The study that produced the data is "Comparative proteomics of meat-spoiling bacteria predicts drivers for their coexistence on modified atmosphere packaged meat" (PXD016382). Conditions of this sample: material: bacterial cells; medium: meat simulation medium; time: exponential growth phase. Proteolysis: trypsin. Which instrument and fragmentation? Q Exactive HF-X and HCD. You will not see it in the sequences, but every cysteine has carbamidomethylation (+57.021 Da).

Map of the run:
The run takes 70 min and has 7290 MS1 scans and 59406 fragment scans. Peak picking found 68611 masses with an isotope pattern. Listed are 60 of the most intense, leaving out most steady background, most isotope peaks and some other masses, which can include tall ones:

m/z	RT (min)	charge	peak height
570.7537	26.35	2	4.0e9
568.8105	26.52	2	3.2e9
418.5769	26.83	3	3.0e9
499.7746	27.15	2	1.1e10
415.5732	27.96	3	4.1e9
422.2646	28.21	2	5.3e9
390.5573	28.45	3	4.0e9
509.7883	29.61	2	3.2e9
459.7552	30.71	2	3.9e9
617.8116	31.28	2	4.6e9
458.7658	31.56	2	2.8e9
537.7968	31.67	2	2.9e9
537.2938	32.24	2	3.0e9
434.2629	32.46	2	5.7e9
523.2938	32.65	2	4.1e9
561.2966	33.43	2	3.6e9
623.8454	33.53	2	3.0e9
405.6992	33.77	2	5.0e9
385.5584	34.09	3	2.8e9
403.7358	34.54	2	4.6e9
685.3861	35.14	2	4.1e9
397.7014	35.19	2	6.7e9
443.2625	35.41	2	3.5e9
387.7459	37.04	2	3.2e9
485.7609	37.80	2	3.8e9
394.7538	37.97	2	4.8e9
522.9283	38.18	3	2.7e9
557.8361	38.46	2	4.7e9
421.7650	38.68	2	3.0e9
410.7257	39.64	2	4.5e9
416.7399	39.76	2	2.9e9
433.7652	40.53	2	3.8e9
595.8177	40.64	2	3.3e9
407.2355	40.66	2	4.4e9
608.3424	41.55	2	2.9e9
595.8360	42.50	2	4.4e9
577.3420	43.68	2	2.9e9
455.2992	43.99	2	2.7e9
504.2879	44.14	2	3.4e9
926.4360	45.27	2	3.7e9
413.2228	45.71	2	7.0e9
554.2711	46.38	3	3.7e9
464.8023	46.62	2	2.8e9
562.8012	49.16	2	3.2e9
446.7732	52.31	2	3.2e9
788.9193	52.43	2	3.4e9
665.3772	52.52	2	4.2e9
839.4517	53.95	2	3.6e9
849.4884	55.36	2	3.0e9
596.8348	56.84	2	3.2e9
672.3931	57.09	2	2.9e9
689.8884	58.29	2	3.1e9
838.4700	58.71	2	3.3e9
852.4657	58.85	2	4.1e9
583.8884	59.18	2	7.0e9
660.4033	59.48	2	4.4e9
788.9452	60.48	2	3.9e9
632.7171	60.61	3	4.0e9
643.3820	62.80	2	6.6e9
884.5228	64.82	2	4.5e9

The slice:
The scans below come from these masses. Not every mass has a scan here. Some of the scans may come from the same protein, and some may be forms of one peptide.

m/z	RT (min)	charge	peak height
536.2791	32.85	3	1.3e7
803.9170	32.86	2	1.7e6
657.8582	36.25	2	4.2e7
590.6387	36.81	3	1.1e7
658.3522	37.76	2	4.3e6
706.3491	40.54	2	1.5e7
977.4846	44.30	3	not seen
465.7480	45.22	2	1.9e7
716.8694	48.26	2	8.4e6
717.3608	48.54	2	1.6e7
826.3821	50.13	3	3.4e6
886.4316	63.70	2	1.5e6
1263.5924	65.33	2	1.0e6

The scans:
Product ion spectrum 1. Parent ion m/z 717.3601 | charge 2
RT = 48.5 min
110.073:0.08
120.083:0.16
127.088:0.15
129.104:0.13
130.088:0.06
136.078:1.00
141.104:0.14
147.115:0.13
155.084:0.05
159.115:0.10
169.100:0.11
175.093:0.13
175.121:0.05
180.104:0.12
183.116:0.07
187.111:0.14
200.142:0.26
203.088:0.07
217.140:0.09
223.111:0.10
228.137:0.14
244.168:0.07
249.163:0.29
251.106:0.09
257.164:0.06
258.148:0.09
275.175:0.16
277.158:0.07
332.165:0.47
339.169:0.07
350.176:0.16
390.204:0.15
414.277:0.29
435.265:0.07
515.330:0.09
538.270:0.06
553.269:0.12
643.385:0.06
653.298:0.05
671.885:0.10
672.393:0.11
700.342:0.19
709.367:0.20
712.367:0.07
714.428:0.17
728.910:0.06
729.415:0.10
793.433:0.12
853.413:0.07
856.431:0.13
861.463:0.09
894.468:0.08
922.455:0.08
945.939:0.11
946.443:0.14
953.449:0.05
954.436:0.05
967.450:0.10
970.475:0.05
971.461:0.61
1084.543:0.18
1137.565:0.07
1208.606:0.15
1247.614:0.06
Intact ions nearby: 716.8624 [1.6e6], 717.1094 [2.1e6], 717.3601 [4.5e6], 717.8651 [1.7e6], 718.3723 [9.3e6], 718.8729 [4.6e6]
Candidate: VSYIN[+0.9840]GVFYDQK - 0.99
Source protein: Lipoteichoic acid synthase (ltaSB, A0A1D2LX46)
Annotation: 120.083 = Imm-F, 129.104 = y1-18, 130.088 = y1-17, 136.078 = Imm-Y, 147.115 = y1, 159.115 = a2, 169.100 = b2-18, 187.111 = b2, 223.111 = int SY-28, 249.163 = int YI-28, 251.106 = int SY, 257.164 = y2-18, 258.148 = y2-17, 275.175 = y2, 277.158 = int YI, 332.165 = b3-18, 350.176 = b3, 390.204 = y3, 553.269 = y4, 700.342 = y5, 856.431 = y7, 953.449 = y8-18, 954.436 = y8-17, 971.461 = y8, 1084.543 = y9, 1247.614 = y10

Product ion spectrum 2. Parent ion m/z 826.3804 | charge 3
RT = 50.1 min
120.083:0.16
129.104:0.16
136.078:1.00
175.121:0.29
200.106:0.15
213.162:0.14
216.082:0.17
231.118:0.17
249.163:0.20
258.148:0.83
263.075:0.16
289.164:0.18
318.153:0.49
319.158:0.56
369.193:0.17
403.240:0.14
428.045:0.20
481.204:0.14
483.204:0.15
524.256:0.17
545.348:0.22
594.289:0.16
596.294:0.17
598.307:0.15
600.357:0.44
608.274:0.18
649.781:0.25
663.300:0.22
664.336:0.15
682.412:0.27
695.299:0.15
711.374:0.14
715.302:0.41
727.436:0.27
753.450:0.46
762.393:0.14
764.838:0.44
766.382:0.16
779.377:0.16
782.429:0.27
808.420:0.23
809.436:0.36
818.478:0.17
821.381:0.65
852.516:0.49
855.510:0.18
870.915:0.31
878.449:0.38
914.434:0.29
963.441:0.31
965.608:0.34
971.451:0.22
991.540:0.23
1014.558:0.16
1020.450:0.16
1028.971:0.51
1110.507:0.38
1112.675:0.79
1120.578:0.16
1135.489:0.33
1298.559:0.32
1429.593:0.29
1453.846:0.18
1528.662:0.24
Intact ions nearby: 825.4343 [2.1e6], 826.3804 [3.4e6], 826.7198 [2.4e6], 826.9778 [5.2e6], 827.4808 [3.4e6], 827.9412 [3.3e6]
Candidate: SGLYDNSVIVMYGDHYGTSENR - 0.90
Source protein: Lipoteichoic acid synthase (ltaSB, A0A1D2LX46)
Annotation: 136.078 = Imm-Y, 175.121 = y1, 213.162 = int VI, 231.118 = int VM, 258.148 = b3, 289.164 = y2, 649.781 = y11^2, 715.302 = y12^2, 764.838 = y13^2, 821.381 = y14^2, 870.915 = y15^2, 914.434 = y16^2, 963.441 = y8, 971.451 = y17^2, 1020.450 = y18-17^2, 1028.971 = y18^2, 1110.507 = y19^2, 1135.489 = y10, 1298.559 = y11, 1429.593 = y12, 1528.662 = y13
Probably co-isolated: AQGGNIFIVAHGVTIR, 2+, precursor 826.98. Ions: 200.106 = b2, 545.348 = y5, 682.412 = y6, 753.450 = y7, 852.516 = y8, 1112.675 = y10, 1453.846 = y14

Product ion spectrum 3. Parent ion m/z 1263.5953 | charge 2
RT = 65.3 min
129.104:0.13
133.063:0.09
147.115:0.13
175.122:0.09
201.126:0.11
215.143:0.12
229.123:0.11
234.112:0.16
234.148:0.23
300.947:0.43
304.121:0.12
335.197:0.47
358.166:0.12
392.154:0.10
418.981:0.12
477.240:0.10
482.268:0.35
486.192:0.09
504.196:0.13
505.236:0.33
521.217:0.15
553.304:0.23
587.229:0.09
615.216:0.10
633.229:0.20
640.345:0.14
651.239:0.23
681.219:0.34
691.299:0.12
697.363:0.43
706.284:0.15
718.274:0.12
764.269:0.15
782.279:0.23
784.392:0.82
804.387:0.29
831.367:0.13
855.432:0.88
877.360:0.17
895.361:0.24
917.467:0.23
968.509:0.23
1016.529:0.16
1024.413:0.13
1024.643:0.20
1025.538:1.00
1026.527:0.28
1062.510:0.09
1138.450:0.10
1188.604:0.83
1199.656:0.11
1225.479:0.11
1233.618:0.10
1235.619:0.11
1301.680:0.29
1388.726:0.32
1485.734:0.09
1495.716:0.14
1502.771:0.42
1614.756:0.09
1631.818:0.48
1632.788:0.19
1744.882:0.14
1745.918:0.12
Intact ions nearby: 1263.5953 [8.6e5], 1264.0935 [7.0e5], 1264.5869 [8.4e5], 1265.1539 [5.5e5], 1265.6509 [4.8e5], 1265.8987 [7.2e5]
Candidate: TSDAEM[+15.9949]MLENSLYGLASGSAFTSK - 0.98
Source protein: Lipoteichoic acid synthase (ltaSB, A0A1D2LX46)
Annotation: 129.104 = y1-18, 147.115 = y1, 201.126 = int SL, 234.148 = y2, 304.121 = b3, 335.197 = y3, 482.268 = y4, 486.192 = b5-18, 504.196 = b5, 521.217 = int EM[+15.9949]ML, 553.304 = y5, 633.229 = b6-18, 640.345 = y6, 651.239 = b6, 697.363 = y7, 764.269 = b7-18, 782.279 = b7, 784.392 = y8, 831.367 = b8-64, 855.432 = y9, 877.360 = b8-18, 895.361 = b8, 968.509 = y10, 1024.413 = b9, 1025.538 = y11, 1138.450 = b10, 1188.604 = y12, 1225.479 = b11, 1301.680 = y13, 1388.726 = y14, 1485.734 = y15-17, 1502.771 = y15, 1614.756 = y16-17, 1631.818 = y16, 1744.882 = y17

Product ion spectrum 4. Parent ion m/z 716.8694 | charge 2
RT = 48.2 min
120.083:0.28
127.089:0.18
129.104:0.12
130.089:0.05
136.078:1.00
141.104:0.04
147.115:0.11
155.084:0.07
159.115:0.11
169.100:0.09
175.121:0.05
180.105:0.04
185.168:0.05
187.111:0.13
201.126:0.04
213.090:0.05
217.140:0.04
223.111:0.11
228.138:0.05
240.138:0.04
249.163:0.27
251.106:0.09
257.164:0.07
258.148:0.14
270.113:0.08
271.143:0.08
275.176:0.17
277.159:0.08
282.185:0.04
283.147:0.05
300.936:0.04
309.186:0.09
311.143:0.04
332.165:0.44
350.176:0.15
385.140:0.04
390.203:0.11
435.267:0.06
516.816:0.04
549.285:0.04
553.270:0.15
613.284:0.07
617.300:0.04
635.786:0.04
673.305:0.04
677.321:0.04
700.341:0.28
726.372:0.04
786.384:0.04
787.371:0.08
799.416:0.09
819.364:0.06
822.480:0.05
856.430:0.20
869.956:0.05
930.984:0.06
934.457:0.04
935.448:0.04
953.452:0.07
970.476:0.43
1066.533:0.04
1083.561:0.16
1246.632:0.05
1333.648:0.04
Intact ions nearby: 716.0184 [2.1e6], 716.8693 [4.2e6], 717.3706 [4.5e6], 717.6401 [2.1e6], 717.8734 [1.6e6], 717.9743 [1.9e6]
Against scan 1, this peptide measures about 0.98 Da lighter. Shared peaks include that scan's b2, b3, y1, y2, y3, y4, y5 and y7. Shifted by that mass: scan 1's y8 to 970.476, y9 to 1083.561, y10 to 1246.632.
Candidate: VSYINGVFYDQK - 0.99
Source protein: Lipoteichoic acid synthase (ltaSB, A0A1D2LX46)
Annotation: 120.083 = Imm-F, 129.104 = y1-18, 130.089 = y1-17, 136.078 = Imm-Y, 147.115 = y1, 159.115 = a2, 169.100 = b2-18, 187.111 = b2, 223.111 = int SY-28, 228.138 = int IN, 249.163 = int YI-28, 251.106 = int SY, 257.164 = y2-18, 258.148 = y2-17, 271.143 = int NGV, 275.176 = y2, 277.159 = int YI, 283.147 = int FY-28, 311.143 = int FY, 332.165 = b3-18, 350.176 = b3, 390.203 = y3, 553.270 = y4, 617.300 = b6-17, 700.341 = y5, 799.416 = y6, 856.430 = y7, 953.452 = y8-17, 970.476 = y8, 1066.533 = y9-17, 1083.561 = y9, 1246.632 = y10
Probably co-isolated: GPDDEGYFYEDHISM[+15.9949]GFR, 3+, precursor 717.64. Ions: 155.084 = b2, 175.121 = y1, 270.113 = b3, 385.140 = b4, 613.284 = y5, 726.372 = y6

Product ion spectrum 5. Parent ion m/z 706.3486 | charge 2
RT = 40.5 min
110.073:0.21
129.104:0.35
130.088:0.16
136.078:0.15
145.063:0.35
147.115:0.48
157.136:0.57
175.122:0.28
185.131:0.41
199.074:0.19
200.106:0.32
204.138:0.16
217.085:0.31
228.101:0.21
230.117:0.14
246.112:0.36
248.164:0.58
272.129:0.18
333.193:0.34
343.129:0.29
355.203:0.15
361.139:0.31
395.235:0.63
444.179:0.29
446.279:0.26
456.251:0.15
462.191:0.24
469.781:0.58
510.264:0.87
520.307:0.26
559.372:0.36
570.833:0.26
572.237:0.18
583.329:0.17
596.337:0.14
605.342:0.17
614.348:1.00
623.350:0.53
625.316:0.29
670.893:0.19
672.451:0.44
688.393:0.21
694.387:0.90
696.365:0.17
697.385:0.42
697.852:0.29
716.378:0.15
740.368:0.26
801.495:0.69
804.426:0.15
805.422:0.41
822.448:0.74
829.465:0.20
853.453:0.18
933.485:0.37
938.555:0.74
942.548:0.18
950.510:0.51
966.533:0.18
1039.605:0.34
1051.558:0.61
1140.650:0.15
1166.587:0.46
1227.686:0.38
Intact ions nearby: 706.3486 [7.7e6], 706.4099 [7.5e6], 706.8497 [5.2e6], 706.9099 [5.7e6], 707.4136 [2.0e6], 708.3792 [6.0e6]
Candidate: SGTDTQQALDFTK - 0.99
Source protein: Lipoteichoic acid synthase (ltaSB, A0A1D2LX46)
Annotation: 129.104 = y1-18, 130.088 = y1-17, 145.063 = b2, 147.115 = y1, 157.136 = int AL-28, 185.131 = int AL, 199.074 = int TD-18, 200.106 = int QA, 217.085 = int TD, 228.101 = b3-18, 230.117 = int TQ, 246.112 = b3, 248.164 = y2, 343.129 = b4-18, 361.139 = b4, 395.235 = y3, 444.179 = b5-18, 462.191 = b5, 510.264 = y4, 572.237 = b6-18, 605.342 = y5-18, 623.350 = y5, 625.316 = y11-18^2, 694.387 = y6, 805.422 = y7-17, 822.448 = y7, 933.485 = y8-17, 950.510 = y8, 1051.558 = y9, 1166.587 = y10

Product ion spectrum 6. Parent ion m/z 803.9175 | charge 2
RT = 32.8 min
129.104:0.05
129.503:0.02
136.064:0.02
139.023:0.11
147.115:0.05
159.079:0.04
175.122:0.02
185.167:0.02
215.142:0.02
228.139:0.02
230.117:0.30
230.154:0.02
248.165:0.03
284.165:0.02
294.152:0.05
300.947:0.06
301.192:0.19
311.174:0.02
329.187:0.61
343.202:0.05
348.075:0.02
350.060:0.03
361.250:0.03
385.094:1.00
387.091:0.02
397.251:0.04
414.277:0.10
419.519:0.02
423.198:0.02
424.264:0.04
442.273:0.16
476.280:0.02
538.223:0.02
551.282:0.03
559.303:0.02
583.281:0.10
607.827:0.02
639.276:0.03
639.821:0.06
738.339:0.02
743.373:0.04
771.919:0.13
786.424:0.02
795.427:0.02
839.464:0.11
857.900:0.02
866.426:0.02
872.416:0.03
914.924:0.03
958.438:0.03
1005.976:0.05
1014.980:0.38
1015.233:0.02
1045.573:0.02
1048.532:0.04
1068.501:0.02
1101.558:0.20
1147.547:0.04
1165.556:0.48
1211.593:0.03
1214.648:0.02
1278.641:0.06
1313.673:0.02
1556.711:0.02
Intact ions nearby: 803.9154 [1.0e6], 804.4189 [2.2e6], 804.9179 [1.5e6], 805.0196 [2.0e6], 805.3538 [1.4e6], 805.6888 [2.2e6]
Candidate: TGAVIPSDKVTDEM[+15.9949]K - 0.99
Source protein: Lipoteichoic acid synthase (ltaSB, A0A1D2LX46)
Annotation: 129.104 = y1-18, 147.115 = y1, 159.079 = b2, 228.139 = int GAV, 230.117 = b3, 230.154 = y2-64, 294.152 = y2, 301.192 = a4, 311.174 = b4-18, 329.187 = b4, 343.202 = int DKV, 397.251 = int VIPS, 414.277 = a5, 423.198 = y3, 424.264 = b5-18, 442.273 = b5, 538.223 = y4, 551.282 = y10-64^2, 583.281 = y10^2, 607.827 = y11-64^2, 639.276 = y5, 639.821 = y11^2, 738.339 = y6, 866.426 = y7, 1068.501 = y9, 1101.558 = y10-64, 1147.547 = y10-18, 1165.556 = y10, 1214.648 = y11-64, 1278.641 = y11, 1313.673 = b13

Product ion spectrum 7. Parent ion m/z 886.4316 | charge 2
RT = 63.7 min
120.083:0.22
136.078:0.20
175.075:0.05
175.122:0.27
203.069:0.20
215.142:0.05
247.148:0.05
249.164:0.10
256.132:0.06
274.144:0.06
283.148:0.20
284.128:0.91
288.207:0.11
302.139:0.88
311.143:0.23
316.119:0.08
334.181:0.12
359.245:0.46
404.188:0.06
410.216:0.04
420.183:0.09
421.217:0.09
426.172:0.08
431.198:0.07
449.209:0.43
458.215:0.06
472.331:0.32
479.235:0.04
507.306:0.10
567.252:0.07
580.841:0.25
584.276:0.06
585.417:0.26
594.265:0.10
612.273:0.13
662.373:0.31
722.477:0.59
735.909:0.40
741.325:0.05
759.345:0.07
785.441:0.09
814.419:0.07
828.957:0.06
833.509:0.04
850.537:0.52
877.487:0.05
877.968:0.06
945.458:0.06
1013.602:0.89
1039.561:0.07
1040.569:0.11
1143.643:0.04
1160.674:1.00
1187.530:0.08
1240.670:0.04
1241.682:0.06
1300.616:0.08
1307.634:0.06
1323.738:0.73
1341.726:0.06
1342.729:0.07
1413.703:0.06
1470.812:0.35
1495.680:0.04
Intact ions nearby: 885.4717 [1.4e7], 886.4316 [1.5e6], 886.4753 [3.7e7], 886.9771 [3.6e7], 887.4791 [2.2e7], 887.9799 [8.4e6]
Candidate: YLGMTNFMLFDTYR - 0.90
Source protein: Lipoteichoic acid synthase (ltaSB, A0A1D2LX46)
Annotation: 120.083 = Imm-F, 136.078 = Imm-Y, 175.122 = y1, 249.164 = a2, 334.181 = b3, 421.217 = y3-18, 814.419 = y6, 945.458 = y7, 1307.634 = y10, 1495.680 = y12
Probably co-isolated: DSVFYFYQHLIALR, 2+, precursor 886.47. Ions: 203.069 = b2, 288.207 = y2, 302.139 = b3, 359.245 = y3, 449.209 = b4, 472.331 = y4, 585.417 = y5, 612.273 = b5, 722.477 = y6, 759.345 = b6, 850.537 = y7, 1013.602 = y8, 1160.674 = y9, 1187.530 = b9, 1300.616 = b10, 1323.738 = y10, 1413.703 = b11, 1470.812 = y11

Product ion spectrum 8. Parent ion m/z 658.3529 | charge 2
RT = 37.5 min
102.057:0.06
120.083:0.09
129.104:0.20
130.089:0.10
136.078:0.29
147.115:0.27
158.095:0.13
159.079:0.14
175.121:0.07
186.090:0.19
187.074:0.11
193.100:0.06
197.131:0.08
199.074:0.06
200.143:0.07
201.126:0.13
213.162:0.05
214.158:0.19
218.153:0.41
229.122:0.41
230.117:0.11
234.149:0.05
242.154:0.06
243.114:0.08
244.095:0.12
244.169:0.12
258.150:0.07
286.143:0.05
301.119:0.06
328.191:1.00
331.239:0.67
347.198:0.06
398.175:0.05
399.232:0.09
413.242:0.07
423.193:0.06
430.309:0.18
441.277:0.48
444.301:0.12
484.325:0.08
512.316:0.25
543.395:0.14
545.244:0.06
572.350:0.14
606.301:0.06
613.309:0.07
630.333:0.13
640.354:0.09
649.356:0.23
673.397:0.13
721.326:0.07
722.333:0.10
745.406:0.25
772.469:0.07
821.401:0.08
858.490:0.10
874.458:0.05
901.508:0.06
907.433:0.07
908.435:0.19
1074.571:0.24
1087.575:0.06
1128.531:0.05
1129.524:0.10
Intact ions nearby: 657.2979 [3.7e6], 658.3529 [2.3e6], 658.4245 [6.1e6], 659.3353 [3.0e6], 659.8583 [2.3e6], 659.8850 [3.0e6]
Candidate: LN[+0.9840]GEEVTPTINK - 0.98
Source protein: Lipoteichoic acid synthase (ltaSB, A0A1D2LX46)
Annotation: 102.057 = Imm-E, 129.104 = y1-18, 130.089 = y1-17, 147.115 = y1, 201.126 = a2, 229.122 = b2, 258.150 = a3, 286.143 = b3, 328.191 = y6-18^2, 399.232 = int VTPT, 413.242 = int TPTI, 572.350 = y5, 649.356 = prec-18^2, 673.397 = y6, 772.469 = y7, 901.508 = y8, 1087.575 = y10

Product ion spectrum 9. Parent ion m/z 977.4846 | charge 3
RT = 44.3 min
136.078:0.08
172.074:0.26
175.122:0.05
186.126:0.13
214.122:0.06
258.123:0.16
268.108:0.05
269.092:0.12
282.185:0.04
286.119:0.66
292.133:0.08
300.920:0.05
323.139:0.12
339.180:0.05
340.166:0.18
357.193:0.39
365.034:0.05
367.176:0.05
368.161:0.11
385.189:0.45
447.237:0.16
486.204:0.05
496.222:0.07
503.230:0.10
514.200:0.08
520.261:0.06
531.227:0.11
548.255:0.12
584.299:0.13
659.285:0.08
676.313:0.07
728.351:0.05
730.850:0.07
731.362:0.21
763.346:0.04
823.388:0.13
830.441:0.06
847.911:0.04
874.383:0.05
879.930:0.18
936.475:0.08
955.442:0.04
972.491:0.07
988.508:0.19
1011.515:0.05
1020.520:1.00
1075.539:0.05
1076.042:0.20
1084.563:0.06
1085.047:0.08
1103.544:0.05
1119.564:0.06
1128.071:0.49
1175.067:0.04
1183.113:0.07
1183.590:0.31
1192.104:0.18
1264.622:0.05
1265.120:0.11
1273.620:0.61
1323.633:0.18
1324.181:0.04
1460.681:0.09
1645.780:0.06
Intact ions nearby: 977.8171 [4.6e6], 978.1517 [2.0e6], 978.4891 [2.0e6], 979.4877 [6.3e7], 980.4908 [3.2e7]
Candidate: GNNVYQSQPAILGQHGYDSAVFHGNTR - 0.99
Source protein: Lipoteichoic acid synthase (ltaSB, A0A1D2LX46)
Annotation: 136.078 = Imm-Y, 172.074 = b2, 175.122 = y1, 186.126 = int NV-28, 214.122 = int NV, 258.123 = a3, 268.108 = b3-18, 269.092 = b3-17, 282.185 = int PAI, 286.119 = b3, 292.133 = int YQ, 357.193 = a4, 367.176 = b4-18, 368.161 = b4-17, 385.189 = b4, 447.237 = y4, 520.261 = a5, 531.227 = b5-17, 548.255 = b5, 584.299 = y5, 659.285 = b6-17, 676.313 = b6, 730.850 = y13^2, 731.362 = y6, 763.346 = b7, 823.388 = y15^2, 830.441 = y7, 874.383 = b8-17, 879.930 = y16^2, 936.475 = y17^2, 988.508 = y9, 1011.515 = y19-18^2, 1020.520 = y19^2, 1075.539 = y20-18^2, 1076.042 = y20-17^2, 1084.563 = y20^2, 1103.544 = y10, 1119.564 = y21-17^2, 1128.071 = y21^2, 1183.590 = y22-17^2, 1192.104 = y22^2, 1264.622 = y23-18^2, 1265.120 = y23-17^2, 1273.620 = y23^2, 1323.633 = y12, 1460.681 = y13, 1645.780 = y15

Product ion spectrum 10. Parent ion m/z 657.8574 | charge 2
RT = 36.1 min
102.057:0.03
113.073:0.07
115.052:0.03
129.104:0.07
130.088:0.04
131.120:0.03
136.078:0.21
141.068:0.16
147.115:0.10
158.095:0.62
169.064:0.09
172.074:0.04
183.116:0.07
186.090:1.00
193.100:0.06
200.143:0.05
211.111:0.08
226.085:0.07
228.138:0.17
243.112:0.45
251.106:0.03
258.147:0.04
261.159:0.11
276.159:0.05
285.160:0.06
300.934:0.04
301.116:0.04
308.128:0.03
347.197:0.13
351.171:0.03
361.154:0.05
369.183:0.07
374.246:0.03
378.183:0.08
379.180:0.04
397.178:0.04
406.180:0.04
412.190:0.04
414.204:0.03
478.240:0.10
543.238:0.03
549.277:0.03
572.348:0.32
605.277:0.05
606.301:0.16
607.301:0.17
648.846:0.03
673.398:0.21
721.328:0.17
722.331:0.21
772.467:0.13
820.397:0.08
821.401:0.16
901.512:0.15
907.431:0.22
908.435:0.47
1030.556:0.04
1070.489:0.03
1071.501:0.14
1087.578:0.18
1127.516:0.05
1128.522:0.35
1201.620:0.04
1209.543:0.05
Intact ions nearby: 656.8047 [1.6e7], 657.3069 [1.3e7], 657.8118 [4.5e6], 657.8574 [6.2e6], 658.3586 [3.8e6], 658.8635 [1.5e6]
Relative to scan 8, this peptide measures about 0.99 Da lighter. Recurring here: scan 8's y1, y5, y6, y7, y8 and y10. Moved by the same mass: scan 8's b2 to 228.138, b3 to 285.160.
Candidate: LNGEEVTPTINK - 0.99
Source protein: Lipoteichoic acid synthase (ltaSB, A0A1D2LX46)
Annotation: 102.057 = Imm-E, 129.104 = y1-18, 130.088 = y1-17, 147.115 = y1, 200.143 = a2, 211.111 = b2-17, 228.138 = b2, 261.159 = y2, 285.160 = b3, 301.116 = int NGE, 374.246 = y3, 397.178 = b4-17, 414.204 = b4, 572.348 = y5, 648.846 = prec-18^2, 673.398 = y6, 772.467 = y7, 901.512 = y8, 1030.556 = y9, 1087.578 = y10, 1201.620 = y11
Probably co-isolated: NAGYSVDGAMAEK, 2+, precursor 656.80. Ions: 186.090 = b2, 243.112 = b3, 276.159 = y2, 347.197 = y3, 406.180 = b4, 478.240 = y4, 549.277 = y5, 606.301 = y6, 721.328 = y7, 820.397 = y8, 907.431 = y9, 1127.516 = y11

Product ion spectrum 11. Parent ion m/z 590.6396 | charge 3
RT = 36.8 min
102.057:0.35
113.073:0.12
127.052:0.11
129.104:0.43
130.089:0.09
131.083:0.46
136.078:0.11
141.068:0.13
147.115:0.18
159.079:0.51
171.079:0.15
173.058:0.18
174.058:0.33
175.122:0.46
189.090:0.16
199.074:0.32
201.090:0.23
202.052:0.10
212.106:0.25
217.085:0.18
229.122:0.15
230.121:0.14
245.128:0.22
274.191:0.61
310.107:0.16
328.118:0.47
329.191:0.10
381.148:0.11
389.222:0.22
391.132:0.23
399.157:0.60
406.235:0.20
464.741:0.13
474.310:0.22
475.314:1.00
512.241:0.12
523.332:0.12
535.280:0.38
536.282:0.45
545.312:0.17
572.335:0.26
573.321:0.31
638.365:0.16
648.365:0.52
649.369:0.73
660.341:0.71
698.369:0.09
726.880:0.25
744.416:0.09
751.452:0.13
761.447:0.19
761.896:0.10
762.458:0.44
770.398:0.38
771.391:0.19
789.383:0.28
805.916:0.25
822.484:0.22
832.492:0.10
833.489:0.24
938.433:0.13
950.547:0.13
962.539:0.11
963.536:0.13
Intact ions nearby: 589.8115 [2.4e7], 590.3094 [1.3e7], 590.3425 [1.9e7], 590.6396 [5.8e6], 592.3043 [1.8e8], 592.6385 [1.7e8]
Candidate: ASASGTDTQQALDFTKK as its M+1 isotope - 0.99
Source protein: Lipoteichoic acid synthase (ltaSB, A0A1D2LX46)
Annotation: 129.104 = y1-18, 130.089 = y1-17, 131.083 = a2, 141.068 = b2-18, 147.115 = y1, 159.079 = b2, 212.106 = b3-18, 523.332 = y4, 638.365 = y5, 698.369 = y12^2, 726.880 = y13^2, 751.452 = y6, 770.398 = y14^2, 805.916 = y15^2, 822.484 = y7, 950.547 = y8

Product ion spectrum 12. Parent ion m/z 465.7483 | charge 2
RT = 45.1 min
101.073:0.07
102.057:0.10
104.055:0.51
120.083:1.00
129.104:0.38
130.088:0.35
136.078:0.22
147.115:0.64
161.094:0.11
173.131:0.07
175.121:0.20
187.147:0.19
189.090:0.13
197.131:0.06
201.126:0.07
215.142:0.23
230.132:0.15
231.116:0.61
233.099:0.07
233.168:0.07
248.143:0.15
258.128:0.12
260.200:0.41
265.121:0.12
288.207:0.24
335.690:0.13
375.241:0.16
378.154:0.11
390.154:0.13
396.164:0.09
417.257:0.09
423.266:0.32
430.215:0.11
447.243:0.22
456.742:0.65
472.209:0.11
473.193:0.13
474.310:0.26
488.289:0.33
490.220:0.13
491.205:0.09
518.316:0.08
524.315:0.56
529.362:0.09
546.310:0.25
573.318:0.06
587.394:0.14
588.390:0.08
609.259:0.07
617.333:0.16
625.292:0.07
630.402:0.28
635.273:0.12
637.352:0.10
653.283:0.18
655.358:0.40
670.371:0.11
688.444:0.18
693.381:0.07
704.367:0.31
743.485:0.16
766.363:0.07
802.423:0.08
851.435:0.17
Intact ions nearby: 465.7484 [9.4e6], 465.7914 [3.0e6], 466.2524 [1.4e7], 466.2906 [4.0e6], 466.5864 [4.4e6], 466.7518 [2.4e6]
Candidate: QFMTYLK - 0.99
Source protein: Lipoteichoic acid synthase (ltaSB, A0A1D2LX46)
Annotation: 101.073 = a1, 104.055 = Imm-M, 120.083 = Imm-F, 129.104 = y1-18, 130.088 = y1-17, 136.078 = Imm-Y, 147.115 = y1, 233.099 = int MT, 248.143 = a2, 258.128 = b2-18, 260.200 = y2, 265.121 = int TY, 378.154 = int MTY-18, 390.154 = b3-17, 396.164 = int MTY, 423.266 = y3, 456.742 = prec-18^2, 490.220 = b4-18, 491.205 = b4-17, 524.315 = y4, 637.352 = y5-18, 653.283 = b5-18, 655.358 = y5, 766.363 = b6-18, 802.423 = y6

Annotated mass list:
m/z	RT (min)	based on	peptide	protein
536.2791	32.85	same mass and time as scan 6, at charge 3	TGAVIPSDKVTDEM[+15.9949]K	ltaSB
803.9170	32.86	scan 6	TGAVIPSDKVTDEM[+15.9949]K	ltaSB
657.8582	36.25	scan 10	LNGEEVTPTINK	ltaSB
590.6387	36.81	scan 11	ASASGTDTQQALDFTKK as its M+1 isotope	ltaSB
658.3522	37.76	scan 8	LN[+0.9840]GEEVTPTINK	ltaSB
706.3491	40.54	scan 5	SGTDTQQALDFTK	ltaSB
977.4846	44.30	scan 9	GNNVYQSQPAILGQHGYDSAVFHGNTR	ltaSB
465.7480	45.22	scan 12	QFMTYLK	ltaSB
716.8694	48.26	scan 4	VSYINGVFYDQK	ltaSB
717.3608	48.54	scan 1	VSYIN[+0.9840]GVFYDQK	ltaSB
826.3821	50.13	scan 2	SGLYDNSVIVMYGDHYGTSENR	ltaSB
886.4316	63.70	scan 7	YLGMTNFMLFDTYR	ltaSB
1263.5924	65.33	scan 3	TSDAEM[+15.9949]MLENSLYGLASGSAFTSK	ltaSB

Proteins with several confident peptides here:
- Scans 1, 2, 3, 4, 5, 6, 7, 8, 9, 10, 11 and 12: 10 peptides of Lipoteichoic acid synthase (ltaSB, A0A1D2LX46). These scans cover residues 197-210, 219-235, 270-281, 303-353, 456-462, 464-485 and 575-601 of its 657 residues.